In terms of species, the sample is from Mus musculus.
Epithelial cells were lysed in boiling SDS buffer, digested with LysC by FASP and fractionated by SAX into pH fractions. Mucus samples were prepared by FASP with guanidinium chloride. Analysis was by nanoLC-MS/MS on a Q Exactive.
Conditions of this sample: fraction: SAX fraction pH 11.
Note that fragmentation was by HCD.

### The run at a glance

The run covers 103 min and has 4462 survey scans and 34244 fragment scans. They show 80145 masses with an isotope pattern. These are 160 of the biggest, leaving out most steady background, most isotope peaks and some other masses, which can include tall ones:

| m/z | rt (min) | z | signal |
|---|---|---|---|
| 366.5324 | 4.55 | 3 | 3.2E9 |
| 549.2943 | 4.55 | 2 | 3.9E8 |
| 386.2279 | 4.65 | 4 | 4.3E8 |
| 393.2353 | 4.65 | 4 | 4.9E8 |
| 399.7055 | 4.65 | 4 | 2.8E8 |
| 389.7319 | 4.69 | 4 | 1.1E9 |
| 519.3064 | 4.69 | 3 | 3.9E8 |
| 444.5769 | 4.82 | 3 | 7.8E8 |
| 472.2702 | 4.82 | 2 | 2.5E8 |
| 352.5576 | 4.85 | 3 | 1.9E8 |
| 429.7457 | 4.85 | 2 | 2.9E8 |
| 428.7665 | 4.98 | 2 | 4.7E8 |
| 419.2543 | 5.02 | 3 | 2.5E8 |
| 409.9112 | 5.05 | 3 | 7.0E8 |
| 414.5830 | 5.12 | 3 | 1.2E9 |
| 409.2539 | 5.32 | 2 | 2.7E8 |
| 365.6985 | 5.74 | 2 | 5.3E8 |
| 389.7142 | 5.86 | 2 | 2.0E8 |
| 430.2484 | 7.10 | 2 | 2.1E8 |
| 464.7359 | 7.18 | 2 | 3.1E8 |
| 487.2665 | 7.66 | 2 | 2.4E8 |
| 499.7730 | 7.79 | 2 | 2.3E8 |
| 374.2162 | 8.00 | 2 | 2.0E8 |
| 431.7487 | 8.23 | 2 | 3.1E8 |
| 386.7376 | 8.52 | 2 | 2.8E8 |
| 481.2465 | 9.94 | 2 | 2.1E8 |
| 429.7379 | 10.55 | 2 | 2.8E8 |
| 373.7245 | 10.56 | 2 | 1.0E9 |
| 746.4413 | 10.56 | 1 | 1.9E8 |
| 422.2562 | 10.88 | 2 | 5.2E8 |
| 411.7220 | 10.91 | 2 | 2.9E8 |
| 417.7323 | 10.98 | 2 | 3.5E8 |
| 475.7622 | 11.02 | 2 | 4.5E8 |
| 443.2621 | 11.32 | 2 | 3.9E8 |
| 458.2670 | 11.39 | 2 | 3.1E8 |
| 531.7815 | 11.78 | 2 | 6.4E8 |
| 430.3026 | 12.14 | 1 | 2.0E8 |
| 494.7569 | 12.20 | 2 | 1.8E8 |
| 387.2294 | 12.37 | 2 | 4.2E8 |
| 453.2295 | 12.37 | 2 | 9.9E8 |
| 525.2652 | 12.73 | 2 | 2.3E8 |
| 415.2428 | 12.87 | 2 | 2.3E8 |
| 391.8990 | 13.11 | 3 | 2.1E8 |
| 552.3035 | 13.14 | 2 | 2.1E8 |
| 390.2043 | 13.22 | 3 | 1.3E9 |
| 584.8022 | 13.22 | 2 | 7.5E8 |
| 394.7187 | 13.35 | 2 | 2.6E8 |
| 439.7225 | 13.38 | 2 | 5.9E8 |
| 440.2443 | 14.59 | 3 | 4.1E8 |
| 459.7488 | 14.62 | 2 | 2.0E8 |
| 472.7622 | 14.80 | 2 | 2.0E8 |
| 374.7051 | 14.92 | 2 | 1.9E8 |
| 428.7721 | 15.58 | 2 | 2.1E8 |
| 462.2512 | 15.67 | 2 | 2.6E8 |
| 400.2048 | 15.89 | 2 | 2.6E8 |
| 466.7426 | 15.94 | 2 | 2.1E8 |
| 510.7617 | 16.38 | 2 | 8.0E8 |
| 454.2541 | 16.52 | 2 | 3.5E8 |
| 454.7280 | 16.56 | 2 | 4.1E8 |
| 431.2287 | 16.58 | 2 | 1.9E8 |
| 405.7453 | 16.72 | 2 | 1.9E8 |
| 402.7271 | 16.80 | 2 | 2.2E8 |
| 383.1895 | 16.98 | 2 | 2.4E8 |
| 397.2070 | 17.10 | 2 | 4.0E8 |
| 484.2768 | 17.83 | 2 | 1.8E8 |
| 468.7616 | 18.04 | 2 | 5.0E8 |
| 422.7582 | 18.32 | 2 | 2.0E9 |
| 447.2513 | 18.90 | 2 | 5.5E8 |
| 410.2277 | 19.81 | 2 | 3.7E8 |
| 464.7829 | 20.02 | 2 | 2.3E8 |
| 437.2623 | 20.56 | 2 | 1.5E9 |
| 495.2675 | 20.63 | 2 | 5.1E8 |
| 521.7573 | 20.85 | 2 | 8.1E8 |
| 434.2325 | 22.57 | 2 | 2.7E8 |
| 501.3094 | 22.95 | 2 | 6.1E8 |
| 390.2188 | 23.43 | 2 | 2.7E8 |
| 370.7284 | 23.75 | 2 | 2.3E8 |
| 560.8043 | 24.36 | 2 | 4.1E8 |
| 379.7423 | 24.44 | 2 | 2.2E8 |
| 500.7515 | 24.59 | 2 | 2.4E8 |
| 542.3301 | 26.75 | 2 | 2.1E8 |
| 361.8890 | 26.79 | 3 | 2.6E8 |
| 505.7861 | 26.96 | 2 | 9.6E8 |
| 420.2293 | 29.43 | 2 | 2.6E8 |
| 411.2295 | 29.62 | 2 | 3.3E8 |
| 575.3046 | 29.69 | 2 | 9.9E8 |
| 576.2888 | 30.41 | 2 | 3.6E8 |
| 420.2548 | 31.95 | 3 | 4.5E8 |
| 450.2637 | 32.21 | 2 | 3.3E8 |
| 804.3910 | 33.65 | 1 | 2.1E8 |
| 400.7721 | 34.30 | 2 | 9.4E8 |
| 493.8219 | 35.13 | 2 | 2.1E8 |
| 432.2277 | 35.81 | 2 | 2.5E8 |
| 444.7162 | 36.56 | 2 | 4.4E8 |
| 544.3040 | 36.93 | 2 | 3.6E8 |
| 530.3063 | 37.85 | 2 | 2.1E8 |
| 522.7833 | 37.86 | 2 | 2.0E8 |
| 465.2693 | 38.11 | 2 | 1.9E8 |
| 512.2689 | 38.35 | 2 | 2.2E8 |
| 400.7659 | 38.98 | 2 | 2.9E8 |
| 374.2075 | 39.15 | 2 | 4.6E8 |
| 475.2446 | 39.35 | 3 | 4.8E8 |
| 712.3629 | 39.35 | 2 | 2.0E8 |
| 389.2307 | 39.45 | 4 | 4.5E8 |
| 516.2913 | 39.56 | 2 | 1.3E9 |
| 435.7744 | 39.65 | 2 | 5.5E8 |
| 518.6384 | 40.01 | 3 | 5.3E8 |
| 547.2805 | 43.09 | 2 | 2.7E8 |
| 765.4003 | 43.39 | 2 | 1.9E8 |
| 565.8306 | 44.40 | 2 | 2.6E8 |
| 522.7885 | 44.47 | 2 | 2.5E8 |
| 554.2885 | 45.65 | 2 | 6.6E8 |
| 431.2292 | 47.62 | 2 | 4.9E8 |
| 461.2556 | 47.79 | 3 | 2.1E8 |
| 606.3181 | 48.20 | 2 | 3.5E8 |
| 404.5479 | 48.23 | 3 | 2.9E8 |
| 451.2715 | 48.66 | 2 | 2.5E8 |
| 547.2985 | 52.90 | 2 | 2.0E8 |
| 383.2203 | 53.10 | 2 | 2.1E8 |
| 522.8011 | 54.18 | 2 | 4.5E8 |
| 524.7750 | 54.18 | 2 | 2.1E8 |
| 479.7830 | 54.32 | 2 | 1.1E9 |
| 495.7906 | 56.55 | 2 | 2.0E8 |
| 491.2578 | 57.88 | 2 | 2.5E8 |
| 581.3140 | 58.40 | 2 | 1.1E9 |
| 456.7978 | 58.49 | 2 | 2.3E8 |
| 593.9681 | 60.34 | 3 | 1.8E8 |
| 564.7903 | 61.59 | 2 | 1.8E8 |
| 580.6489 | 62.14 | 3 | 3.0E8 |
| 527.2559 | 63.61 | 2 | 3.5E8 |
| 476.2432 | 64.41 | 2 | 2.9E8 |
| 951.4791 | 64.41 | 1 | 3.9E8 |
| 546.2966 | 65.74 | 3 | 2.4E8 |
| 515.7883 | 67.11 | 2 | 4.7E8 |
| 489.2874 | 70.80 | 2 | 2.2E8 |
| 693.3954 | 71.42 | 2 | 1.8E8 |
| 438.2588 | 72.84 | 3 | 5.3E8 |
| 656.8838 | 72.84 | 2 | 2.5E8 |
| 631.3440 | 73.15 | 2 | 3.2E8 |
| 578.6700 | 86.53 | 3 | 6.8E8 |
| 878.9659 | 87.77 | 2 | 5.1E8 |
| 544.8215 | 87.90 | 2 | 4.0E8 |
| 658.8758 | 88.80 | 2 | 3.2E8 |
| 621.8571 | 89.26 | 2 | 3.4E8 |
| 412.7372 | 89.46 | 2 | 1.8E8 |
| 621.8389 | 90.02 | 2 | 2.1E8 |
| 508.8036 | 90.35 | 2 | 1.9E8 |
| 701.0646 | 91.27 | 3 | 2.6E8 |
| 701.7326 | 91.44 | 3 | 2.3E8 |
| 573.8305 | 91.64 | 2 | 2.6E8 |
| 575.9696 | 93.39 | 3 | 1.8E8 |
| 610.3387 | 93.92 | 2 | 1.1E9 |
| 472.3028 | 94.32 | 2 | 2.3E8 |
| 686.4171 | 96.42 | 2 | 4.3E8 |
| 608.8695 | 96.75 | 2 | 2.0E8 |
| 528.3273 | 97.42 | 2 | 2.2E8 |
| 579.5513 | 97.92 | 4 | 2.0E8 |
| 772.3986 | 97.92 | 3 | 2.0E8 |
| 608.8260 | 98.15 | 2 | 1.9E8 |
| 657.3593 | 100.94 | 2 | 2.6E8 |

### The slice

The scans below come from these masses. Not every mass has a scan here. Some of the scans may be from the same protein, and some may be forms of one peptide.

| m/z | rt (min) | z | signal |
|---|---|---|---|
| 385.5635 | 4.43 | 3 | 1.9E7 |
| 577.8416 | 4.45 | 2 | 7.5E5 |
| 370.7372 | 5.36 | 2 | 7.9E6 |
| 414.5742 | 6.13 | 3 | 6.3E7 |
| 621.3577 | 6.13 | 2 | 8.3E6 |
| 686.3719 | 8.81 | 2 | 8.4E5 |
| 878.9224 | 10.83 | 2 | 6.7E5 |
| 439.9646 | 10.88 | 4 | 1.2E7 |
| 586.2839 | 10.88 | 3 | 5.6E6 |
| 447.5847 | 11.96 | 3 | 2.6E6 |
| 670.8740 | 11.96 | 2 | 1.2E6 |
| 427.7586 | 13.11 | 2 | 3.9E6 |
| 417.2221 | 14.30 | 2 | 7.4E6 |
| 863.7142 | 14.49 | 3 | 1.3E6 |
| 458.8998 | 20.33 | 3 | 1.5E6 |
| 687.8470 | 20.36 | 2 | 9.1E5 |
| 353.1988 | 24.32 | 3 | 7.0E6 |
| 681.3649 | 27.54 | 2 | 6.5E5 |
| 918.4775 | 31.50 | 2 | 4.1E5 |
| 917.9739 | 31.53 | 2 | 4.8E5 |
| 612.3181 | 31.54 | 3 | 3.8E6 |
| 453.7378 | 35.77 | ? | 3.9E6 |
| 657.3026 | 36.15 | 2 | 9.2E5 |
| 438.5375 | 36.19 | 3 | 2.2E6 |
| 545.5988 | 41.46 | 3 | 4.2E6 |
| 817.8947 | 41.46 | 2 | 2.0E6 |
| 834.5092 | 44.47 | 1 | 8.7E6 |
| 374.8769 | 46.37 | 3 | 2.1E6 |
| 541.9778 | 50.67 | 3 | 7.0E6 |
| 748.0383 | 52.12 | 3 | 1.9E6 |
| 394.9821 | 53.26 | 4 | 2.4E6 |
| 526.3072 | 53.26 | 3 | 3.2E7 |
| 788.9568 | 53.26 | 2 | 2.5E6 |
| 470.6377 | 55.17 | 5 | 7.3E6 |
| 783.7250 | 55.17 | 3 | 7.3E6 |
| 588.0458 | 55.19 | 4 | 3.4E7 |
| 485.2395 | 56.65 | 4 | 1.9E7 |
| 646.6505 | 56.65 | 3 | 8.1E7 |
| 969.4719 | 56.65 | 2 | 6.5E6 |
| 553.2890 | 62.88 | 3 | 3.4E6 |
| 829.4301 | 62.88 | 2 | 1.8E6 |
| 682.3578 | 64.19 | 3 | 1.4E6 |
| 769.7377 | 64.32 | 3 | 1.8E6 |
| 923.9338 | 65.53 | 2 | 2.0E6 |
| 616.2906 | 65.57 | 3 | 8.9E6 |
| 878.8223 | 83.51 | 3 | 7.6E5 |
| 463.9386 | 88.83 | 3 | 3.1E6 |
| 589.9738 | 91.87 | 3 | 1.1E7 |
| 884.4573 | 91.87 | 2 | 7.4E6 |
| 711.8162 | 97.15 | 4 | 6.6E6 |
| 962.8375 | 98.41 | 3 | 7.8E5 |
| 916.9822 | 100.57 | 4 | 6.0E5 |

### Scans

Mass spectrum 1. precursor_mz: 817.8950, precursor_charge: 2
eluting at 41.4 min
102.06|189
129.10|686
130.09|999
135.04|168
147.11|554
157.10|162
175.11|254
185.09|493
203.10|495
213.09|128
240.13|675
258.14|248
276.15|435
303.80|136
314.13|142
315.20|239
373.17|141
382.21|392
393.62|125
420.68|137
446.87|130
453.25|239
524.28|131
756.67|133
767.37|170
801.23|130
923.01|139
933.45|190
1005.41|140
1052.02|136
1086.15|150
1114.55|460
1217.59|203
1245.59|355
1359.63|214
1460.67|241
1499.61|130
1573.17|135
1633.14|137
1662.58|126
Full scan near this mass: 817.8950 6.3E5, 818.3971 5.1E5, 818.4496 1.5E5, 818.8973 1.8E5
Annotation: 147.11 (y1+) | 276.15 (y2+) | 933.45 (y7+) | 767.37 (y12++) | 203.10 (b2+) | 1114.55 (b9+) | 1245.59 (b10+) | 1359.63 (b11+) | 129.10 (y1-H2O+) | 130.09 (y1-NH3+) | 258.14 (y2-H2O+) | 373.17 (y3-NH3+) | 185.09 (b2-H2O+) | 314.13 (b3-H2O+) | 175.11 (a2+) | 1217.59 (a10+) | 102.06 (imm E)
What it could be: {"TTEEQLRQQMNEK": "confident, 99%"}
Protein: Nucleoprotein TPR (Tpr, F6ZDS4)

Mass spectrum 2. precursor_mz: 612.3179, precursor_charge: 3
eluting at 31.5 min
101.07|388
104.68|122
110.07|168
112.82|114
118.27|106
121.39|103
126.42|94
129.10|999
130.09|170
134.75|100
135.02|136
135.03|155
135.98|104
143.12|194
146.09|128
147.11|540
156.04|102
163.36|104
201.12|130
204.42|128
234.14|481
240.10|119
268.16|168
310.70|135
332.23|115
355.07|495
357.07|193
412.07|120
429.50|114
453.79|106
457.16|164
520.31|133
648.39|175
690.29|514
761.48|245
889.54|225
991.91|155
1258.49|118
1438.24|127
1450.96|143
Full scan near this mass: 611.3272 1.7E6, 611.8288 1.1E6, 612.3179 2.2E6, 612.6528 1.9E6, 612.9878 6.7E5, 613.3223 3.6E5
Annotation: 147.11 (y1+) | 234.14 (y2+) | 690.29 (y6+) | 268.16 (b5++) | 648.39 (b6+) | 761.48 (b7+) | 889.54 (b8+) | 129.10 (y1-H2O+) | 130.09 (y1-NH3+) | 143.12 (a2+) | 457.16 (int(PEDD)) | 101.07 (imm Q) | 110.07 (imm H)
What it could be: {"GLHRALLQQQPEDDSK": "probable, 90%"}
Protein: Signal recognition particle subunit SRP68 (Srp68, Q8BMA6)

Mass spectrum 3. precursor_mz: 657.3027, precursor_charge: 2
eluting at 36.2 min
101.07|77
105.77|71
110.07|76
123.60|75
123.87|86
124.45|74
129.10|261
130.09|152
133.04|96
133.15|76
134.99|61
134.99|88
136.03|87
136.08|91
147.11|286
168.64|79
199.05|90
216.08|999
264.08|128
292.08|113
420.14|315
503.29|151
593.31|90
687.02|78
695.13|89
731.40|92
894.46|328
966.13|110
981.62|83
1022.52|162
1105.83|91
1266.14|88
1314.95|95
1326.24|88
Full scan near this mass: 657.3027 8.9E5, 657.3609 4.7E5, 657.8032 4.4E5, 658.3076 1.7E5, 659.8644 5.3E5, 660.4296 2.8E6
Annotation: 147.11 (y1+) | 503.29 (y4+) | 731.40 (y6+) | 894.46 (y7+) | 1022.52 (y8+) | 292.08 (b2+) | 420.14 (b3+) | 129.10 (y1-H2O+) | 130.09 (y1-NH3+) | 133.04 (a1+) | 264.08 (a2+) | 101.07 (imm Q) | 136.08 (imm Y)
What it could be: {"C[Carbamidomethyl]MQYLDRAEK": "confident, 99%"}
Protein: Vacuolar protein sorting-associated protein 4A (Vps4a, Q8VEJ9)

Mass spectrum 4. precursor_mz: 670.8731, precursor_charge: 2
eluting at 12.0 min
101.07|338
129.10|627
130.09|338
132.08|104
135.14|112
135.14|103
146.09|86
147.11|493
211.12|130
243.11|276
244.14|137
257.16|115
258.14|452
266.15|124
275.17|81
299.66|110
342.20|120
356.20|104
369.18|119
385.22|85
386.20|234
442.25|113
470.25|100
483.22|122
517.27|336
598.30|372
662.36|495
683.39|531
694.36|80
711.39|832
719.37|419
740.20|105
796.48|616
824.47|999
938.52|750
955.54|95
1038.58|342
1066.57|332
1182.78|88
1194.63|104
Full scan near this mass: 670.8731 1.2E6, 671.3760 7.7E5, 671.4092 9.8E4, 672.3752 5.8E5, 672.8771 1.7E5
Annotation: 147.11 (y1+) | 275.17 (y2+) | 517.27 (y4+) | 470.25 (b4+) | 598.30 (b5+) | 299.66 (b5++) | 711.39 (b6+) | 356.20 (b6++) | 824.47 (b7+) | 938.52 (b8+) | 1066.57 (b9+) | 1194.63 (b10+) | 129.10 (y1-H2O+) | 130.09 (y1-NH3+) | 257.16 (y2-H2O+) | 258.14 (y2-NH3+) | 385.22 (y3-H2O+) | 386.20 (y3-NH3+) | 211.12 (b2-NH3+) | 694.36 (b6-NH3+) | 442.25 (a4+) | 683.39 (a6+) | 796.48 (a7+) | 1038.58 (a9+) | 662.36 (p-NH3++) | 243.11 (int(NQ)) | 101.07 (imm Q)
What it could be: {"ARNQQLINQQK": "confident, 99%"}
Protein: Nucleoprotein TPR (Tpr, F6ZDS4)

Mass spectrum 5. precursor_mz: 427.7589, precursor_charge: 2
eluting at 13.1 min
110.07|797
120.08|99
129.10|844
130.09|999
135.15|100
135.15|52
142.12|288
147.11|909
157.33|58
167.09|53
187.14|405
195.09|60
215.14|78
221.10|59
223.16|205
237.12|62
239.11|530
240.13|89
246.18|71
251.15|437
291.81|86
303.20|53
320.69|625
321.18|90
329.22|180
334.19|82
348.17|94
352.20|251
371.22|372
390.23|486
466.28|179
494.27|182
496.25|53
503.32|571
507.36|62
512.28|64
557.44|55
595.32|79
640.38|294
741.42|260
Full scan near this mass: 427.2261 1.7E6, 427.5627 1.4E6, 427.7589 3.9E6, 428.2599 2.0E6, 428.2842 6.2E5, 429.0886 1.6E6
Annotation: 147.11 (y1+) | 246.18 (y2+) | 303.20 (y3+) | 390.23 (y4+) | 503.32 (y5+) | 640.38 (y6+) | 320.69 (y6++) | 741.42 (y7+) | 371.22 (y7++) | 215.14 (b2+) | 352.20 (b3+) | 129.10 (y1-H2O+) | 130.09 (y1-NH3+) | 334.19 (b3-H2O+) | 187.14 (a2+) | 221.10 (int(TH-H2O)) | 223.16 (int(HL-CO)) | 239.11 (int(TH)) | 251.15 (int(HL)) | 110.07 (imm H)
What it could be: {"ITHLSGVK": "confident, 99%"}
Protein: Nucleoprotein TPR (Tpr, F6ZDS4)

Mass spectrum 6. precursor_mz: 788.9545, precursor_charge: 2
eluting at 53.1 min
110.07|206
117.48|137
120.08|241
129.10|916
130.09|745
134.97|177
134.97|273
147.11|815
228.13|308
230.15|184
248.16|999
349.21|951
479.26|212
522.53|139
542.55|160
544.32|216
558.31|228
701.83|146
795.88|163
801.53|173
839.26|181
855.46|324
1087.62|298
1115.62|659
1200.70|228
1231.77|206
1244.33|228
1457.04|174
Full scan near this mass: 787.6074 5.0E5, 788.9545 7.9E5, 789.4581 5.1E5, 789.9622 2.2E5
Annotation: 147.11 (y1+) | 248.16 (y2+) | 349.21 (y3+) | 228.13 (b3+) | 855.46 (b8+) | 1115.62 (b10+) | 558.31 (b10++) | 129.10 (y1-H2O+) | 130.09 (y1-NH3+) | 230.15 (y2-H2O+) | 1087.62 (a10+) | 120.08 (imm F)
What it could be: {"AGVVKREDLFITTK": "probable, 90%"}
Protein: Aldo-keto reductase family 1 member C13 (Akr1c13, Q8VC28)

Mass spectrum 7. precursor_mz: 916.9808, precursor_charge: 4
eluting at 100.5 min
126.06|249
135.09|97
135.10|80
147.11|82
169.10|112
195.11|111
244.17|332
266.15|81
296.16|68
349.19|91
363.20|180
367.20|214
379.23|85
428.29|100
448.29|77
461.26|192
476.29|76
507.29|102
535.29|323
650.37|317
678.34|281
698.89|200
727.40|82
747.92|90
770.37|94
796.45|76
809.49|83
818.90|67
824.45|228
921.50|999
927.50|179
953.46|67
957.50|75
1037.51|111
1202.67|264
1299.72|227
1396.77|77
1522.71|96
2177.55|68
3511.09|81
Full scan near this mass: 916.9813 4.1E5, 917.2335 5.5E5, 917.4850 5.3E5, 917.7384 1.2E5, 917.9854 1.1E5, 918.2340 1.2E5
Annotation: 147.11 (y1+) | 244.17 (y2+) | 727.40 (y7+) | 824.45 (y8+) | 921.50 (y9+) | 461.26 (y9++) | 1202.67 (y12+) | 1299.72 (y13+) | 650.37 (y13++) | 1396.77 (y14+) | 698.89 (y14++) | 927.50 (b8+) | 770.37 (b14++) | 818.90 (b15++) | 953.46 (b18++) | 1037.51 (b20++) | 1522.71 (b14-NH3+) | 169.10 (int(AP)) | 195.11 (int(PP)) | 266.15 (int(PAP)) | 296.16 (int(PPT)) | 363.20 (int(PAPP)) | 367.20 (int(PPTA)) | 379.23 (int(PPAL)) | 476.29 (int(PPPAL)) | 535.29 (int(PPTAPA))
What it could be: {"QGPLRDLFGPC[Carbamidomethyl]SPNPPTAPAPPPPPALPPPLSGEPK isolated at M+1": "probable, 90%"}
Protein: Myosin XVB (Myo15b, I7HPW8)

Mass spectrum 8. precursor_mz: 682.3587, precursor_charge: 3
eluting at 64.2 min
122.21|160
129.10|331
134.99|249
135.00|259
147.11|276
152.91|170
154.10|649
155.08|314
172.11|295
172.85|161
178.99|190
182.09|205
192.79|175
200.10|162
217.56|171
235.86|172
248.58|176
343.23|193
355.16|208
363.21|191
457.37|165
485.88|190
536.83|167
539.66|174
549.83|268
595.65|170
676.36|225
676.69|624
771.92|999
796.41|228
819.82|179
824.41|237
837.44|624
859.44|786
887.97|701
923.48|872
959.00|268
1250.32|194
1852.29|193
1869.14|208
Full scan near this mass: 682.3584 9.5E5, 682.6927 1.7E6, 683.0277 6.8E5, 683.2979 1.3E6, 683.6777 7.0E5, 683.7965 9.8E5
Annotation: 147.11 (y1+) | 343.23 (y3+) | 549.83 (y9++) | 771.92 (y13++) | 837.44 (y14++) | 887.97 (y15++) | 923.48 (y16++) | 959.00 (y17++) | 200.10 (b2+) | 129.10 (y1-H2O+) | 182.09 (b2-H2O+) | 355.16 (b4-NH3+) | 172.11 (a2+) | 676.36 (p-H2O+++) | 676.69 (p-NH3+++)
What it could be: {"QAATMSEVEWRGRTVPVK": "probable, 90%"}
Protein: Signal recognition particle subunit SRP68 (Srp68, Q8BMA6)

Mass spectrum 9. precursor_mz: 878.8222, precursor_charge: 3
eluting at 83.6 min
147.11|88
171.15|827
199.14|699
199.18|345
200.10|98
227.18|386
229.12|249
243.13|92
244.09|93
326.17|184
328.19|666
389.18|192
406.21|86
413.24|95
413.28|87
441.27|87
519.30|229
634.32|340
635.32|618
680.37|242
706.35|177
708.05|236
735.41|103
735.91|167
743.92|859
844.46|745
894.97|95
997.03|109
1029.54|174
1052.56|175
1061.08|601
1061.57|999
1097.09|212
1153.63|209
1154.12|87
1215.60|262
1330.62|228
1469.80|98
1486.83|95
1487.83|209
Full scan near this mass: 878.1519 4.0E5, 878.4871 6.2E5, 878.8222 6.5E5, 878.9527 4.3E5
Annotation: 147.11 (y1+) | 1486.83 (y13+) | 743.92 (y13++) | 1061.08 (y19++) | 199.14 (b2+) | 328.19 (b3+) | 441.27 (b4+) | 1469.80 (y13-NH3+) | 735.41 (y13-NH3++) | 1052.56 (y19-NH3++) | 171.15 (a2+) | 413.28 (a4+) | 326.17 (int(LDP)) | 413.24 (int(VEIA)) | 635.32 (int(PATHLD)) | 735.91 (y13-NH3++ M+1) | 1061.57 (y19++ M+1) | 1487.83 (y13+ M+1)
What it could be: {"VVEIAPATHLDPQLRSRLTSDSVK isolated at M+2": "probable, 90%"}
Protein: Pyruvate carboxylase, mitochondrial (Pc, Q05920)

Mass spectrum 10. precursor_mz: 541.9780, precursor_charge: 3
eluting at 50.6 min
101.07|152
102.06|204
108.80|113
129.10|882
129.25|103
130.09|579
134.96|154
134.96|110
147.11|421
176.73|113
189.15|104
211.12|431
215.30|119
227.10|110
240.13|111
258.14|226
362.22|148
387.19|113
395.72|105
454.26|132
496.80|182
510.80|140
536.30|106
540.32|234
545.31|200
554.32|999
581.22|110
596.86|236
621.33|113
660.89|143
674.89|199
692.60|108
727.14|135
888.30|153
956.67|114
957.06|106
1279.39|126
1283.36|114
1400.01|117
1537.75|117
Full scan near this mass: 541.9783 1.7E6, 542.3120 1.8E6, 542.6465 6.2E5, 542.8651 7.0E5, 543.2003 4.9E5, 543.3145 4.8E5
Annotation: 147.11 (y1+) | 362.22 (b6++) | 454.26 (b8++) | 510.80 (b9++) | 554.32 (b10++) | 674.89 (b12++) | 129.10 (y1-H2O+) | 130.09 (y1-NH3+) | 258.14 (y2-H2O+) | 387.19 (y3-NH3+) | 211.12 (b2-NH3+) | 545.31 (b10-H2O++) | 536.30 (p-NH3+++) | 101.07 (imm Q) | 102.06 (imm E)
What it could be: {"ARPRLEPSLSIQEK": "probable, 90%"}
Protein: Myosin XVB (Myo15b, I7HPW8)

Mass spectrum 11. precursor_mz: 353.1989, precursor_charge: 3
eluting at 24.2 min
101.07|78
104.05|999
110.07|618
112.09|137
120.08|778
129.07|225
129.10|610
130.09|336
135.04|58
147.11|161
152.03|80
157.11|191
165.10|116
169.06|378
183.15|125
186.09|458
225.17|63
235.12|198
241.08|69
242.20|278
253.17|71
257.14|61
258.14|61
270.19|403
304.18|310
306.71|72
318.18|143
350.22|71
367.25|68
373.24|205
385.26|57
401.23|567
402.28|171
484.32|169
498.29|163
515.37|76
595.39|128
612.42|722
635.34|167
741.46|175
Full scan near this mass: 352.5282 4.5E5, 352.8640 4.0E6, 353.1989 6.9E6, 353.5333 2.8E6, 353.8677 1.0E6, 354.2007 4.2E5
Annotation: 147.11 (y1+) | 402.28 (y3+) | 515.37 (y4+) | 612.42 (y5+) | 306.71 (y5++) | 741.46 (y6+) | 129.10 (y1-H2O+) | 130.09 (y1-NH3+) | 385.26 (y3-NH3+) | 595.39 (y5-NH3+) | 367.25 (int(PIR)) | 101.07 (imm Q) | 104.05 (imm M) | 112.09 (imm R-NH3)
What it could be: {"MGQEPIRVK": "confident, 99%"}
Protein: Myosin XVB (Myo15b, I7HPW8)

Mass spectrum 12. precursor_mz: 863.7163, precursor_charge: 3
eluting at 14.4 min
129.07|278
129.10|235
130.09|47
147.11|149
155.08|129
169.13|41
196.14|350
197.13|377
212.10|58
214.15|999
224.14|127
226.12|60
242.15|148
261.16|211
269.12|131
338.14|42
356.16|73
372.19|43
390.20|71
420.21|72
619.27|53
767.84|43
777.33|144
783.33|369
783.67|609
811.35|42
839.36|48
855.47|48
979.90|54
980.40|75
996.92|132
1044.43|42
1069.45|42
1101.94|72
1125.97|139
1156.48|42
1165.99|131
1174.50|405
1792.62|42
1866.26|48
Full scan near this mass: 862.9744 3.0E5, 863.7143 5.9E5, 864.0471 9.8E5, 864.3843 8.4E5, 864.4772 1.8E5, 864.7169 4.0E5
Annotation: 147.11 (y1+) | 261.16 (y2+) | 390.20 (y3+) | 619.27 (y6+) | 777.33 (y8+) | 839.36 (y21++) | 996.92 (y26++) | 1125.97 (y30++) | 1174.50 (y31++) | 783.33 (y31+++) | 242.15 (b2+) | 129.10 (y1-H2O+) | 130.09 (y1-NH3+) | 372.19 (y3-H2O+) | 1165.99 (y31-NH3++) | 224.14 (b2-H2O+) | 1156.48 (b31-NH3++) | 214.15 (a2+) | 129.07 (int(AG)) | 155.08 (int(PG)) | 212.10 (int(PGG)) | 269.12 (int(PGGG)) | 356.16 (int(PGGGS)) | 783.67 (y31+++ M+1)
What it could be: {"QIPGGGSGGGGSGSGGGGGGSGGGRSAGGDENK": "probable, 90%"}
Protein: Signal recognition particle subunit SRP68 (Srp68, Q8BMA6)

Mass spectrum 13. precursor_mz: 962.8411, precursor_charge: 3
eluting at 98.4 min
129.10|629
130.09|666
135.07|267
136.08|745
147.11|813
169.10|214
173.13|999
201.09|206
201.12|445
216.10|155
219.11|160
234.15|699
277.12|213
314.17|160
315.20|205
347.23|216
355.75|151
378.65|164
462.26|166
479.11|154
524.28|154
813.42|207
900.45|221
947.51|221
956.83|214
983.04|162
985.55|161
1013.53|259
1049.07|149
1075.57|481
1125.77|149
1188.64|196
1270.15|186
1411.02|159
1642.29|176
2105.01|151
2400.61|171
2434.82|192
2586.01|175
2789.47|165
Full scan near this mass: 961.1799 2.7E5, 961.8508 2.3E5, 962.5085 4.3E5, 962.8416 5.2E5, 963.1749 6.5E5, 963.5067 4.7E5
Annotation: 147.11 (y1+) | 234.15 (y2+) | 347.23 (y3+) | 462.26 (y4+) | 947.51 (y8+) | 1075.57 (y9+) | 1188.64 (y10+) | 201.09 (b2+) | 314.17 (b3+) | 813.42 (b8+) | 900.45 (b9+) | 1013.53 (b10+) | 1270.15 (b23++) | 129.10 (y1-H2O+) | 130.09 (y1-NH3+) | 524.28 (b5-NH3+) | 956.83 (p-NH3+++) | 173.13 (int(SL-CO)) | 201.12 (int(SL)) | 216.10 (int(TN))
What it could be: {"AEIARSNASLTNNQNLIQSLREDLSK isolated at M+1": "probable, 90%"}
Protein: Nucleoprotein TPR (Tpr, F6ZDS4)

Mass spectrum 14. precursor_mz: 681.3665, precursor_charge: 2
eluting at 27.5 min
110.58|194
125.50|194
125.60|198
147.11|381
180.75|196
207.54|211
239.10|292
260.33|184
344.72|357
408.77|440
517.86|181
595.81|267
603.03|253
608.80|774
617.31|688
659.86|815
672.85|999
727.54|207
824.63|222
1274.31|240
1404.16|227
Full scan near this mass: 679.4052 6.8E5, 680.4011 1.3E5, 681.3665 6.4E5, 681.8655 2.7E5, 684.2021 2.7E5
Annotation: nothing assigned
What it could be: no peptide assigned

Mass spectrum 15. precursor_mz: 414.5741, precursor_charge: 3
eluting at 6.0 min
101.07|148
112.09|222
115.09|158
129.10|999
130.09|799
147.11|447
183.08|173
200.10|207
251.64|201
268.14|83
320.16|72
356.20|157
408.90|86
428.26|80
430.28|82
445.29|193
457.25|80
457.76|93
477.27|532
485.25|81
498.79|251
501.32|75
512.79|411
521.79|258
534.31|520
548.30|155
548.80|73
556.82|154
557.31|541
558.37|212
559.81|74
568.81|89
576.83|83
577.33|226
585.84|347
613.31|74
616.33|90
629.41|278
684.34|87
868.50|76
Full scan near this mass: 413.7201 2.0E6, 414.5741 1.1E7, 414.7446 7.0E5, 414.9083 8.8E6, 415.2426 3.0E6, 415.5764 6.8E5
Annotation: 147.11 (y1+) | 445.29 (y4+) | 558.37 (y5+) | 629.41 (y6+) | 585.84 (y10++) | 200.10 (b2+) | 356.20 (b3+) | 485.25 (b4+) | 613.31 (b5+) | 684.34 (b6+) | 477.27 (b8++) | 512.79 (b9++) | 548.30 (b10++) | 129.10 (y1-H2O+) | 130.09 (y1-NH3+) | 428.26 (y4-NH3+) | 868.50 (y8-H2O+) | 576.83 (y10-H2O++) | 577.33 (y10-NH3++) | 183.08 (b2-NH3+) | 457.25 (a4+) | 408.90 (p-NH3+++) | 101.07 (imm Q) | 112.09 (imm R-NH3)
What it could be: {"AQREQAIRAAK": "confident, 99%"}
Protein: Large ribosomal subunit protein eL24 (Rpl24, Q8BP67)

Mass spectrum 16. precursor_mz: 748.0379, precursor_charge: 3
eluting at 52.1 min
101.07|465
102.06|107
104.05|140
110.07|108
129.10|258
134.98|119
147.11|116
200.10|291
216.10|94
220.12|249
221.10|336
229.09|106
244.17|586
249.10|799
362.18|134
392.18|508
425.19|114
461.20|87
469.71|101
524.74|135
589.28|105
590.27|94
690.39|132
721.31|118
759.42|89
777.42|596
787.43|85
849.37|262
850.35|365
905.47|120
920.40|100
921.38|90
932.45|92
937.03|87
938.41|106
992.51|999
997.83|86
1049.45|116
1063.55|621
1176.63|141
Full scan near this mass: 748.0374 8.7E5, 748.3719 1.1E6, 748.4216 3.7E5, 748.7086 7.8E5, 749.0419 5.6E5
Annotation: 147.11 (y1+) | 690.39 (y6+) | 777.42 (y7+) | 905.47 (y8+) | 992.51 (y9+) | 1063.55 (y10+) | 1176.63 (y11+) | 932.45 (y17++) | 938.41 (b8+) | 469.71 (b8++) | 129.10 (y1-H2O+) | 759.42 (y7-H2O+) | 249.10 (b2-NH3+) | 362.18 (b3-NH3+) | 589.28 (b5-H2O+) | 590.27 (b5-NH3+) | 721.31 (b6-NH3+) | 849.37 (b7-H2O+) | 850.35 (b7-NH3+) | 425.19 (b7-H2O++) | 920.40 (b8-H2O+) | 921.38 (b8-NH3+) | 461.20 (b8-NH3++) | 1049.45 (b9-NH3+) | 524.74 (b9-H2O++) | 101.07 (a1+) | 200.10 (int(AQ)) | 216.10 (int(SQ)) | 229.09 (int(NN)) | 102.06 (imm E) | 104.05 (imm M) | 110.07 (imm H)
What it could be: {"QHLNNMEAQLASQSTQRTGK": "probable, 90%"}
Protein: Nucleoprotein TPR (Tpr, F6ZDS4)

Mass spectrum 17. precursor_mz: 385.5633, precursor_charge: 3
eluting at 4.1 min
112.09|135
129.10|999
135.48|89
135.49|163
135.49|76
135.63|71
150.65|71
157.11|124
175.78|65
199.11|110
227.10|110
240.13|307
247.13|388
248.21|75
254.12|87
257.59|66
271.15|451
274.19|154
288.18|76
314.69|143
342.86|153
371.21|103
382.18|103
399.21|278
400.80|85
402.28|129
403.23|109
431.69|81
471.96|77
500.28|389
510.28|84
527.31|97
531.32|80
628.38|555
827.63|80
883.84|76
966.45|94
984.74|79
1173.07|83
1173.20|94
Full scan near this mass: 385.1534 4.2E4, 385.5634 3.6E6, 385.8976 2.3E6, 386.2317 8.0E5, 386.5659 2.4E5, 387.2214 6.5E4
Annotation: 402.28 (y3+) | 531.32 (y4+) | 628.38 (y5+) | 314.69 (y5++) | 271.15 (b2+) | 399.21 (b3+) | 527.31 (b4+) | 129.10 (y1-H2O+) | 254.12 (b2-NH3+) | 382.18 (b3-NH3+) | 510.28 (b4-NH3+) | 371.21 (a3+) | 112.09 (imm R-NH3)
What it could be: {"RNQKPEVRK": "confident, 99%"}
Protein: Large ribosomal subunit protein eL24 (Rpl24, Q8BP67)

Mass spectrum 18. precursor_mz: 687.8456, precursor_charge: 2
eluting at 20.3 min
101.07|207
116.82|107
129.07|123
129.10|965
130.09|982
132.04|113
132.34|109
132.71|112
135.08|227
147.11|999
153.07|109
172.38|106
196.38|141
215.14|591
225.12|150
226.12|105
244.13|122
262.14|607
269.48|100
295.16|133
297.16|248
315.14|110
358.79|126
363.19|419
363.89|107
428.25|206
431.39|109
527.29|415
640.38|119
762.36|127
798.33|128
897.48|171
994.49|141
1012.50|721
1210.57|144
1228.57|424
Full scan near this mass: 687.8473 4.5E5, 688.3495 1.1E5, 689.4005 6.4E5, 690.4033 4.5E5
Annotation: 147.11 (y1+) | 262.14 (y2+) | 363.19 (y3+) | 527.29 (b4+) | 640.38 (b5+) | 897.48 (b7+) | 1012.50 (b8+) | 1228.57 (b10+) | 129.10 (y1-H2O+) | 130.09 (y1-NH3+) | 244.13 (y2-H2O+) | 225.12 (b2-H2O+) | 994.49 (b8-H2O+) | 1210.57 (b10-H2O+) | 215.14 (a2+) | 101.07 (imm Q)
What it could be: {"EIQRLQEDTDK": "confident, 99%"}
Protein: Nucleoprotein TPR (Tpr, F6ZDS4)

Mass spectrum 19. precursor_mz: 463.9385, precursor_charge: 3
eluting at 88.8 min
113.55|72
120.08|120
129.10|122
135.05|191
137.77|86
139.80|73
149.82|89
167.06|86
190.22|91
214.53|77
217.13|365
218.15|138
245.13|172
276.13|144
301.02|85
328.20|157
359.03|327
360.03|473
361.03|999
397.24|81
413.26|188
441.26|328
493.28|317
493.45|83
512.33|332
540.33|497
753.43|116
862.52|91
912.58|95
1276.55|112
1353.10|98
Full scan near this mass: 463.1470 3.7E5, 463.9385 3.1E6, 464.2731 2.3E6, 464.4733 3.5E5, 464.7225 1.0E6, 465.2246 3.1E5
Annotation: 218.15 (y2+) | 493.28 (y4+) | 753.43 (y6+) | 441.26 (b4+) | 540.33 (b5+) | 129.10 (y1-H2O+) | 328.20 (y3-H2O+) | 413.26 (a4+) | 512.33 (a5+) | 120.08 (imm F)
What it could be: {"QRGVVPFIFQAK": "probable, 90%"}
Protein: Collagen alpha-3(VI) chain (Col6a3, E9PWQ3)

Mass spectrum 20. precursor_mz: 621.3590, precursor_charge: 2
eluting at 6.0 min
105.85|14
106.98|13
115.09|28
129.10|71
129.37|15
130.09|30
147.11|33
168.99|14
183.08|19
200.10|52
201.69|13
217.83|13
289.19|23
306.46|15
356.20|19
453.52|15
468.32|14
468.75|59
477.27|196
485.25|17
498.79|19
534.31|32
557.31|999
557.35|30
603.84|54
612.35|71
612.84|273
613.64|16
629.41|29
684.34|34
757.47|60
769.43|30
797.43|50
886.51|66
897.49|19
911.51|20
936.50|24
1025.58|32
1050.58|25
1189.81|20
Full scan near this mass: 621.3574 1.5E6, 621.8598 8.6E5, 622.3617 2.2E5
Same neutral mass as scan 15, in a different charge state and at about the same time. Recurring here: scan 15's b2+, b3+, b4+, b6+, b8++, y1+ and y6+.
Annotation: 147.11 (y1+) | 289.19 (y3+) | 629.41 (y6+) | 757.47 (y7+) | 886.51 (y8+) | 200.10 (b2+) | 356.20 (b3+) | 485.25 (b4+) | 684.34 (b6+) | 797.43 (b7+) | 477.27 (b8++) | 129.10 (y1-H2O+) | 130.09 (y1-NH3+) | 1025.58 (y9-NH3+) | 183.08 (b2-NH3+) | 936.50 (b8-NH3+) | 468.75 (b8-NH3++) | 769.43 (a7+) | 612.35 (p-H2O++) | 612.84 (p-NH3++)
What it could be: {"AQREQAIRAAK": "confident, 99%"}
Protein: Large ribosomal subunit protein eL24 (Rpl24, Q8BP67)

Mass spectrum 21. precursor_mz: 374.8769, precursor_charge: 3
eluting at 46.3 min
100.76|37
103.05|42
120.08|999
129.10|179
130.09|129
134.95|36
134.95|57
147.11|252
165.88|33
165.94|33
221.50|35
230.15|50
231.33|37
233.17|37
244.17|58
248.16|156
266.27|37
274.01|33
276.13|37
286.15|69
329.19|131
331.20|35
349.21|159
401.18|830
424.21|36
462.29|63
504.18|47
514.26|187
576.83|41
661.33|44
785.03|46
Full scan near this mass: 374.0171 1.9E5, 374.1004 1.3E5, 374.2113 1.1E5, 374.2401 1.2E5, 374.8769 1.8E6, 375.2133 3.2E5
Compared with scan 6, this peptide measures about 454.29 Da lighter. Shared peaks include that scan's y1+, y2+ and y3+. Shifted by that mass: scan 6's b8+ to 401.18 (b3+ here), b10+ to 661.33 (b5+ here).
Annotation: 147.11 (y1+) | 248.16 (y2+) | 349.21 (y3+) | 462.29 (y4+) | 286.15 (b2+) | 401.18 (b3+) | 514.26 (b4+) | 661.33 (b5+) | 129.10 (y1-H2O+) | 130.09 (y1-NH3+) | 230.15 (y2-H2O+) | 331.20 (y3-H2O+) | 120.08 (imm F)
What it could be: {"REDLFITTK": "likely, 65%", "REDIFLTTK": "unlikely, 30%"}
Protein: Aldo-keto reductase family 1 member C13 (Akr1c13, Q8VC28)

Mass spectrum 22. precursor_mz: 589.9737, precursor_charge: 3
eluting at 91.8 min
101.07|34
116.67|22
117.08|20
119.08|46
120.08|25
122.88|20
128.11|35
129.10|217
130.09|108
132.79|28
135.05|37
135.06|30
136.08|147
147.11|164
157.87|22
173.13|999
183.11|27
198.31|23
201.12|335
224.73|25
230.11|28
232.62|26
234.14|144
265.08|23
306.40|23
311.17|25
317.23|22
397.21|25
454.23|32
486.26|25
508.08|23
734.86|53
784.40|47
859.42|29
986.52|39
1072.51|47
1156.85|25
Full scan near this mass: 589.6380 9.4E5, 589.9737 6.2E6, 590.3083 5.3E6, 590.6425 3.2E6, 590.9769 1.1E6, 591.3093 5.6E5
Annotation: 147.11 (y1+) | 234.14 (y2+) | 397.21 (y3+) | 454.23 (y4+) | 734.86 (y12++) | 784.40 (y13++) | 201.12 (b2+) | 129.10 (y1-H2O+) | 130.09 (y1-NH3+) | 183.11 (b2-H2O+) | 173.13 (a2+) | 230.11 (int(TQ)) | 101.07 (imm Q) | 136.08 (imm Y)
What it could be: {"SLVTQELRQMQGYSK": "probable, 90%"}
Protein: Myosin XVB (Myo15b, I7HPW8)

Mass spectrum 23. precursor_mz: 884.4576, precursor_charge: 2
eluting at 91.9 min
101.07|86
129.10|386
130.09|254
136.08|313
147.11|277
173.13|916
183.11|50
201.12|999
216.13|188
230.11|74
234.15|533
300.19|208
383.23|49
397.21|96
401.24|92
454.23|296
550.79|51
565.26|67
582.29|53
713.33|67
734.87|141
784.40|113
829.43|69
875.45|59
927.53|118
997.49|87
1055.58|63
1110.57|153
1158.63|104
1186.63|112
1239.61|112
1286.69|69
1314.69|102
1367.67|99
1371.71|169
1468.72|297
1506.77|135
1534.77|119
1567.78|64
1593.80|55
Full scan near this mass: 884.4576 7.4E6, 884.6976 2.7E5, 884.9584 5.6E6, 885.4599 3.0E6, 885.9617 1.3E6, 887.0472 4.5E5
Same neutral mass as scan 22, in a different charge state and at about the same time. Recurring here: scan 22's b2+, y1+, y2+, y3+, y4+, y12++ and y13++.
Annotation: 147.11 (y1+) | 234.15 (y2+) | 397.21 (y3+) | 454.23 (y4+) | 582.29 (y5+) | 713.33 (y6+) | 997.49 (y8+) | 1110.57 (y9+) | 1239.61 (y10+) | 1367.67 (y11+) | 1468.72 (y12+) | 734.87 (y12++) | 1567.78 (y13+) | 784.40 (y13++) | 201.12 (b2+) | 300.19 (b3+) | 401.24 (b4+) | 927.53 (b8+) | 1055.58 (b9+) | 1186.63 (b10+) | 1314.69 (b11+) | 1371.71 (b12+) | 1534.77 (b13+) | 129.10 (y1-H2O+) | 130.09 (y1-NH3+) | 216.13 (y2-H2O+) | 565.26 (y5-NH3+) | 183.11 (b2-H2O+) | 383.23 (b4-H2O+) | 173.13 (a2+) | 1158.63 (a10+) | 1286.69 (a11+) | 1506.77 (a13+) | 875.45 (p-H2O++) | 230.11 (int(TQ)) | 101.07 (imm Q) | 136.08 (imm Y)
What it could be: {"SLVTQELRQMQGYSK": "confident, 99%"}
Protein: Myosin XVB (Myo15b, I7HPW8)

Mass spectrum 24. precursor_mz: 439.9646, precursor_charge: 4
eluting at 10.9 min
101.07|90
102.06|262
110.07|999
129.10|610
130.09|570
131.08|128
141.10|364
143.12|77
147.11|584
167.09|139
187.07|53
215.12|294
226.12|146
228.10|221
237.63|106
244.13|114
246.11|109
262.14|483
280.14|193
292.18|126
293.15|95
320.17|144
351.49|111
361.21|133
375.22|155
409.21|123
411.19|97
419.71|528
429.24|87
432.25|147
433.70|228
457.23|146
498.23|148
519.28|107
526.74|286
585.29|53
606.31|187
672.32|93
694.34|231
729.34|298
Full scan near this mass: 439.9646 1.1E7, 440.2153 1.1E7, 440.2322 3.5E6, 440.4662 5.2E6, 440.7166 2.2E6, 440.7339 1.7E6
Annotation: 147.11 (y1+) | 262.14 (y2+) | 361.21 (y3+) | 432.25 (y4+) | 519.28 (y5+) | 606.31 (y6+) | 320.17 (b2+) | 457.23 (b3+) | 585.29 (b4+) | 293.15 (b4++) | 672.32 (b5+) | 729.34 (b6+) | 433.70 (b7++) | 498.23 (b8++) | 526.74 (b9++) | 351.49 (b9+++) | 129.10 (y1-H2O+) | 130.09 (y1-NH3+) | 244.13 (y2-H2O+) | 292.18 (a2+) | 429.24 (a3+) | 187.07 (int(EG)) | 228.10 (int(SSA-H2O)) | 246.11 (int(SSA)) | 101.07 (imm Q) | 102.06 (imm E) | 110.07 (imm H)
What it could be: {"RYHQSGHEGVSSAVDK": "confident, 99%"}
Protein: CD151 antigen (Cd151, O35566)

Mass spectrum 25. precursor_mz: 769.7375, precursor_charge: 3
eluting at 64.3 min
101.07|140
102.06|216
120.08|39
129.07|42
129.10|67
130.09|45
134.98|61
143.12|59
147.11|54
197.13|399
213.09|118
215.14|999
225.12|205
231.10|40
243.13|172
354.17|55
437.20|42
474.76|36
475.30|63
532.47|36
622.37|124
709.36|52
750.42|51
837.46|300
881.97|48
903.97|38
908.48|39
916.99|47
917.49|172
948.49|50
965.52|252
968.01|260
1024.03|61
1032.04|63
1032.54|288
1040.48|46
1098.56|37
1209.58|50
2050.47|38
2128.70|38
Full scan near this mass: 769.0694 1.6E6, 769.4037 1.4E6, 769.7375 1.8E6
Annotation: 147.11 (y1+) | 475.30 (y4+) | 622.37 (y5+) | 750.42 (y6+) | 837.46 (y7+) | 965.52 (y8+) | 916.99 (y16++) | 1032.04 (y18++) | 243.13 (b2+) | 129.10 (y1-H2O+) | 130.09 (y1-NH3+) | 948.49 (y8-NH3+) | 908.48 (y16-NH3++) | 225.12 (b2-H2O+) | 354.17 (b3-H2O+) | 1209.58 (b11-H2O+) | 102.06 (a1+) | 215.14 (a2+) | 213.09 (int(ET-H2O)) | 231.10 (int(ET)) | 101.07 (imm Q) | 120.08 (imm F) | 917.49 (y16++ M+1) | 1032.54 (y18++ M+1)
What it could be: {"ELETAQDRNLGIQSQFTRAK isolated at M+2": "likely, 80%", "ELETAQDRN[Deamidated]LGIQSQFTRAK isolated at M+1": "unlikely, 5%"}
Protein: Nucleoprotein TPR (Tpr, F6ZDS4)

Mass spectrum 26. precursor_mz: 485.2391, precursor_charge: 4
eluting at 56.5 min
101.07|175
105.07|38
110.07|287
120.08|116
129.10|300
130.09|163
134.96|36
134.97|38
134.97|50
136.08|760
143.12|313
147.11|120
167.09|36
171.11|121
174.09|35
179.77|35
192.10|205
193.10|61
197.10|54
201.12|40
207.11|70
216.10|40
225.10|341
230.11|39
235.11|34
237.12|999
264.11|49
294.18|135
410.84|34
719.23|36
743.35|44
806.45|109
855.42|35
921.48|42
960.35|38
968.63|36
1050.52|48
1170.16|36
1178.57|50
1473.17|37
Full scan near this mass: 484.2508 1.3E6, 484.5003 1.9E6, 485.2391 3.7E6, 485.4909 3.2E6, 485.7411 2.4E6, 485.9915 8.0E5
Annotation: 147.11 (y1+) | 294.18 (y2+) | 806.45 (y6+) | 921.48 (y7+) | 1050.52 (y8+) | 1178.57 (y9+) | 129.10 (y1-H2O+) | 130.09 (y1-NH3+) | 237.12 (a2+) | 143.12 (int(AV-CO)) | 171.11 (int(AV)) | 197.10 (int(SH-CO)) | 207.11 (int(YA-CO)) | 225.10 (int(SH)) | 230.11 (int(TQ)) | 235.11 (int(YA)) | 101.07 (imm Q) | 110.07 (imm H) | 120.08 (imm F) | 136.08 (imm Y)
What it could be: {"TYAVSHTQEDLNREFK": "probable, 90%"}
Protein: UDP-glucuronosyltransferase 1A7 (Ugt1a7, Q6ZQM8)

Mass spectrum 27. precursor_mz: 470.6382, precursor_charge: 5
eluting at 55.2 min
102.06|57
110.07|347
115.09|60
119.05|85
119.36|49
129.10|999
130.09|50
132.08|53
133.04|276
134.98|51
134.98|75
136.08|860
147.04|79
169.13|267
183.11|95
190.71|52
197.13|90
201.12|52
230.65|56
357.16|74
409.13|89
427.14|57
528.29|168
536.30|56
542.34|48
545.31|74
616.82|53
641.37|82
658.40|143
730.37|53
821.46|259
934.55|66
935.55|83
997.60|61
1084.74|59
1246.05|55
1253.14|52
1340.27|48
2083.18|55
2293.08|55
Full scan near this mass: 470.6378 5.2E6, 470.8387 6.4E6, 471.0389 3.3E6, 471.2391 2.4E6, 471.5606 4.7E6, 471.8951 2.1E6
Annotation: 545.31 (y4+) | 658.40 (y5+) | 821.46 (y6+) | 934.55 (y7+) | 536.30 (y8++) | 730.37 (y11++) | 129.10 (y1-H2O+) | 130.09 (y1-NH3+) | 528.29 (y4-NH3+) | 641.37 (y5-NH3+) | 169.13 (int(PV-CO)) | 197.13 (int(PV)) | 357.16 (int(PVC[Carbamidomethyl])) | 409.13 (int(EC[Carbamidomethyl]H-H2O)) | 427.14 (int(EC[Carbamidomethyl]H)) | 102.06 (imm E) | 110.07 (imm H) | 133.04 (imm C(cam)) | 136.08 (imm Y)
What it could be: {"YKPVC[Carbamidomethyl]NQVEC[Carbamidomethyl]HLYLNQRK": "probable, 90%"}
Protein: Aldo-keto reductase family 1 member C13 (Akr1c13, Q8VC28)

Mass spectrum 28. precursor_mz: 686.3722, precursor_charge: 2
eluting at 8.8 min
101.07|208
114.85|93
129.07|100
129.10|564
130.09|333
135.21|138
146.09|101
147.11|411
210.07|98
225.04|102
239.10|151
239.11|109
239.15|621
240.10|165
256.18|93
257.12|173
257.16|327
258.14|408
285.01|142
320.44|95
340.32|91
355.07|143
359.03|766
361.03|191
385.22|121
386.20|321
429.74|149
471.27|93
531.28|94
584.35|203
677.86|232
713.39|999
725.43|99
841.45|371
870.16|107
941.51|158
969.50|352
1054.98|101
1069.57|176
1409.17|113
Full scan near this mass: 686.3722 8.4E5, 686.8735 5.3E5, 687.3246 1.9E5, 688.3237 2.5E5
Annotation: 147.11 (y1+) | 531.28 (y4+) | 256.18 (b2+) | 471.27 (b4+) | 584.35 (b5+) | 713.39 (b6+) | 841.45 (b7+) | 969.50 (b8+) | 129.10 (y1-H2O+) | 130.09 (y1-NH3+) | 257.16 (y2-H2O+) | 258.14 (y2-NH3+) | 385.22 (y3-H2O+) | 386.20 (y3-NH3+) | 239.15 (b2-NH3+) | 677.86 (p-NH3++) | 257.12 (int(QQ)) | 101.07 (imm Q)
What it could be: {"VRQSLEQQQQK": "confident, 99%"}
Protein: WD repeat-containing protein 46 (Wdr46, Q9Z0H1)

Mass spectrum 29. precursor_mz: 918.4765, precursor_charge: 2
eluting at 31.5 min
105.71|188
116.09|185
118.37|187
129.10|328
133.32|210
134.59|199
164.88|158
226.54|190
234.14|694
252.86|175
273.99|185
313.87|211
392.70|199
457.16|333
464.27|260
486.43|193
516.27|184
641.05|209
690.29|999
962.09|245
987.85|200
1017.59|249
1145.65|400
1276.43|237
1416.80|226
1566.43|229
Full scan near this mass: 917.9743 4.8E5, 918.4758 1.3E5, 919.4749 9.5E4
Annotation: 234.14 (y2+) | 690.29 (y6+) | 464.27 (b4+) | 1017.59 (b9+) | 1145.65 (b10+) | 129.10 (y1-H2O+) | 457.16 (int(PEDD))
What it could be: {"GLHRALLQQQPEDDSK isolated at M+1": "probable, 90%"}
Protein: Signal recognition particle subunit SRP68 (Srp68, Q8BMA6)

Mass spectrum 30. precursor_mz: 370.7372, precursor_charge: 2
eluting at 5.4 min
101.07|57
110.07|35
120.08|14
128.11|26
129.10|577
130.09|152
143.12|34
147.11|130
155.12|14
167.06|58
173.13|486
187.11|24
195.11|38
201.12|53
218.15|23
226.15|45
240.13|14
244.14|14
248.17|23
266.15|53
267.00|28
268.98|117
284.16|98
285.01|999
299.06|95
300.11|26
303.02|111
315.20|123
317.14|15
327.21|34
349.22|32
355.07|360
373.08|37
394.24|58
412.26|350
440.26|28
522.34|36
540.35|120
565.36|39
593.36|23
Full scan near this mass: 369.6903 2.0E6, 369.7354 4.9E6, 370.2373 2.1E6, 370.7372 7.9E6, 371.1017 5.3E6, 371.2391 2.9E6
Annotation: 147.11 (y1+) | 218.15 (y2+) | 315.20 (y3+) | 412.26 (y4+) | 540.35 (y5+) | 201.12 (b2+) | 129.10 (y1-H2O+) | 130.09 (y1-NH3+) | 394.24 (y4-H2O+) | 173.13 (a2+) | 266.15 (int(PPA))
What it could be: {"TVKPPAK": "confident, 99%"}
Protein: Myosin XVB (Myo15b, I7HPW8)

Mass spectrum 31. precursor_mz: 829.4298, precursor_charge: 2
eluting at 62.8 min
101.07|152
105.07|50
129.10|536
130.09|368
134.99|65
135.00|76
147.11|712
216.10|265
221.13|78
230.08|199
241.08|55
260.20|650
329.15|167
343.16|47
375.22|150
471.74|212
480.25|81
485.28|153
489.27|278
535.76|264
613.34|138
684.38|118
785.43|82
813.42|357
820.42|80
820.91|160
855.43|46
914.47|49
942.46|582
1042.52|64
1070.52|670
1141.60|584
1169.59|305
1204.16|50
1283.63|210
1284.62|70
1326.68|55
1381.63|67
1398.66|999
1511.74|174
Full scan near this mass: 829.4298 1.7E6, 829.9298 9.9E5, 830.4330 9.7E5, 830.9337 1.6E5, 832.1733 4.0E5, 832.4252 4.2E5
Annotation: 147.11 (y1+) | 260.20 (y2+) | 375.22 (y3+) | 489.27 (y4+) | 216.10 (b2+) | 485.28 (b4+) | 613.34 (b5+) | 684.38 (b6+) | 813.42 (b7+) | 942.46 (b8+) | 471.74 (b8++) | 1070.52 (b9+) | 535.76 (b9++) | 1169.59 (b10+) | 1283.63 (b11+) | 1398.66 (b12+) | 1511.74 (b13+) | 129.10 (y1-H2O+) | 130.09 (y1-NH3+) | 1381.63 (b12-NH3+) | 785.43 (a7+) | 914.47 (a8+) | 1141.60 (a10+) | 820.42 (p-H2O++) | 820.91 (p-NH3++) | 230.08 (int(ND)) | 329.15 (int(QAE)) | 343.16 (int(NDL)) | 101.07 (imm Q)
What it could be: {"SQLRQAEEQVNDLK": "confident, 99%"}
Protein: Nucleoprotein TPR (Tpr, F6ZDS4)

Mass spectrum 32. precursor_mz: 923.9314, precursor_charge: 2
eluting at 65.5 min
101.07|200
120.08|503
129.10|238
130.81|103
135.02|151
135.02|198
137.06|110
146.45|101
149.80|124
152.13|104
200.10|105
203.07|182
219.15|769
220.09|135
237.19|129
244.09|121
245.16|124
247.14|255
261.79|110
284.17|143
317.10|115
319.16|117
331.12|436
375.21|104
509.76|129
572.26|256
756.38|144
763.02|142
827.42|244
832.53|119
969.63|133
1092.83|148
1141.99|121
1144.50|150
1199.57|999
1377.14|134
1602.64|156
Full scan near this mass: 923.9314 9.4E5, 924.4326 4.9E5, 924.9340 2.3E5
Annotation: 284.17 (y2+) | 572.26 (y4+) | 756.38 (y6+) | 827.42 (y7+) | 1199.57 (y11+) | 247.14 (b2+) | 129.10 (y1-H2O+) | 1144.50 (b12-H2O+) | 219.15 (a2+) | 200.10 (int(QA)) | 203.07 (int(SD)) | 244.09 (int(DQ)) | 331.12 (int(SDQ)) | 101.07 (imm Q) | 120.08 (imm F)
What it could be: {"FVSDQAPSGMAALC[Carbamidomethyl]QHK": "probable, 90%"}
Protein: Myosin XVB (Myo15b, I7HPW8)

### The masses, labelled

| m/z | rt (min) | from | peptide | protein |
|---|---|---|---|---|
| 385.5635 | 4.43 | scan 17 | RNQKPEVRK | Rpl24 |
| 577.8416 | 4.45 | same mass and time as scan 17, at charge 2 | RNQKPEVRK | Rpl24 |
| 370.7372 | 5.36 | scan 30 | TVKPPAK | Myo15b |
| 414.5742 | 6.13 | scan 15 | AQREQAIRAAK | Rpl24 |
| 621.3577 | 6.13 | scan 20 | AQREQAIRAAK | Rpl24 |
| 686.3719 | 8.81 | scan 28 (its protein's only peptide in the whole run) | VRQSLEQQQQK | Wdr46 (rests on one peptide) |
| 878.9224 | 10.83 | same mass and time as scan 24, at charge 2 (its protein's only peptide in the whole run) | RYHQSGHEGVSSAVDK | Cd151 (rests on one peptide) |
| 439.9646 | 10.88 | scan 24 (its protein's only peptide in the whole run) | RYHQSGHEGVSSAVDK | Cd151 (rests on one peptide) |
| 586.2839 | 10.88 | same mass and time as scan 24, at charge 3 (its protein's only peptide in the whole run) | RYHQSGHEGVSSAVDK | Cd151 (rests on one peptide) |
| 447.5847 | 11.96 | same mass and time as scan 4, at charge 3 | ARNQQLINQQK | Tpr |
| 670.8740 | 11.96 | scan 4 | ARNQQLINQQK | Tpr |
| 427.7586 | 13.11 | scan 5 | ITHLSGVK | Tpr |
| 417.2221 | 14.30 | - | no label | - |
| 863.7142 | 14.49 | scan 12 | QIPGGGSGGGGSGSGGGGGGSGGGRSAGGDENK | Srp68 |
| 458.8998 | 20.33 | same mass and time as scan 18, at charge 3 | EIQRLQEDTDK | Tpr |
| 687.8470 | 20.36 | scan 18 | EIQRLQEDTDK | Tpr |
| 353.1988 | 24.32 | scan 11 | MGQEPIRVK | Myo15b |
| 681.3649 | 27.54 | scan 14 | no label | - |
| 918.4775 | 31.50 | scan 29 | GLHRALLQQQPEDDSK isolated at M+1 | Srp68 |
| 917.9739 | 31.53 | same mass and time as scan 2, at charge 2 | GLHRALLQQQPEDDSK | Srp68 |
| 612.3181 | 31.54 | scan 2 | GLHRALLQQQPEDDSK | Srp68 |
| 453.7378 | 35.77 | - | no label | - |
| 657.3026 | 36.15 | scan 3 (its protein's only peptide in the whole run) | C[Carbamidomethyl]MQYLDRAEK | Vps4a (rests on one peptide) |
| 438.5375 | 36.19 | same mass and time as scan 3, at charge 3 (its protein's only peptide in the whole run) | C[Carbamidomethyl]MQYLDRAEK | Vps4a (rests on one peptide) |
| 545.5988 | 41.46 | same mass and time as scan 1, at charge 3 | TTEEQLRQQMNEK | Tpr |
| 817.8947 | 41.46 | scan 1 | TTEEQLRQQMNEK | Tpr |
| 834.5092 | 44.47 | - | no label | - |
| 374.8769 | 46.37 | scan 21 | REDLFITTK (I or L uncertain) | Akr1c13 |
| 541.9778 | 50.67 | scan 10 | ARPRLEPSLSIQEK | Myo15b |
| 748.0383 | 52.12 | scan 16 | QHLNNMEAQLASQSTQRTGK | Tpr |
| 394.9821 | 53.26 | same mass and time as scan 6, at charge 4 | AGVVKREDLFITTK | Akr1c13 |
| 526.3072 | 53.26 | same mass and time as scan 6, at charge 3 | AGVVKREDLFITTK | Akr1c13 |
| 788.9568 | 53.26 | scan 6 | AGVVKREDLFITTK | Akr1c13 |
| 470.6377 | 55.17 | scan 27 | YKPVC[Carbamidomethyl]NQVEC[Carbamidomethyl]HLYLNQRK | Akr1c13 |
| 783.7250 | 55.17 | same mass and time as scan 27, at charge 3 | YKPVC[Carbamidomethyl]NQVEC[Carbamidomethyl]HLYLNQRK | Akr1c13 |
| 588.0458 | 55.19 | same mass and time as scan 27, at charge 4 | YKPVC[Carbamidomethyl]NQVEC[Carbamidomethyl]HLYLNQRK | Akr1c13 |
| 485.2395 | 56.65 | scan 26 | TYAVSHTQEDLNREFK | Ugt1a7 |
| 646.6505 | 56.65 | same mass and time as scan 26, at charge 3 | TYAVSHTQEDLNREFK | Ugt1a7 |
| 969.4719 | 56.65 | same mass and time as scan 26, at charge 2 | TYAVSHTQEDLNREFK | Ugt1a7 |
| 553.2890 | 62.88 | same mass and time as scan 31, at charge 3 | SQLRQAEEQVNDLK | Tpr |
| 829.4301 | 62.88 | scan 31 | SQLRQAEEQVNDLK | Tpr |
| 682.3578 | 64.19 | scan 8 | QAATMSEVEWRGRTVPVK | Srp68 |
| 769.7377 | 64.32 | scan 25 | ELETAQDRNLGIQSQFTRAK isolated at M+2 (uncertain) | Tpr |
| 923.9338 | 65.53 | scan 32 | FVSDQAPSGMAALC[Carbamidomethyl]QHK | Myo15b |
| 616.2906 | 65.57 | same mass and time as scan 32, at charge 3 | FVSDQAPSGMAALC[Carbamidomethyl]QHK | Myo15b |
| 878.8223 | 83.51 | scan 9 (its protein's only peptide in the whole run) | VVEIAPATHLDPQLRSRLTSDSVK isolated at M+2 | Pc (rests on one peptide) |
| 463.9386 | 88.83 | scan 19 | QRGVVPFIFQAK | Col6a3 |
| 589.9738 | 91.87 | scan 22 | SLVTQELRQMQGYSK | Myo15b |
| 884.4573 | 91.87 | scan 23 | SLVTQELRQMQGYSK | Myo15b |
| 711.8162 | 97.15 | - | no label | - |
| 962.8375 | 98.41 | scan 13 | AEIARSNASLTNNQNLIQSLREDLSK isolated at M+1 | Tpr |
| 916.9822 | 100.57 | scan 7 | QGPLRDLFGPC[Carbamidomethyl]SPNPPTAPAPPPPPALPPPLSGEPK isolated at M+1 | Myo15b |

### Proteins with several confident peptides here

- Scans 1, 4, 5, 13, 16, 18, 25 and 31: 8 peptides of Nucleoprotein TPR (Tpr, F6ZDS4). These scans cover residues 172-191, 538-548, 980-999, 1013-1026, 1411-1421, 1454-1479, 1610-1622 and 1634-1641 of its 2431 residues.
- Scans 2, 8, 12 and 29: 3 peptides of Signal recognition particle subunit SRP68 (Srp68, Q8BMA6). These scans cover residues 6-38, 288-305 and 400-415 of its 625 residues.
- Scans 6, 21 and 27: 3 peptides of Aldo-keto reductase family 1 member C13 (Akr1c13, Q8VC28). These scans cover residues 71-84 and 184-201 of its 323 residues.
- Scans 7, 10, 11, 22, 23, 30 and 32: 6 peptides of Myosin XVB (Myo15b, I7HPW8). These scans cover residues 1598-1614, 1980-1995, 2163-2212 and 2896-2910 of its 3033 residues.
- Scans 15, 17 and 20: 2 peptides of Large ribosomal subunit protein eL24 (Rpl24, Q8BP67). These scans cover residues 94-113 of its 157 residues.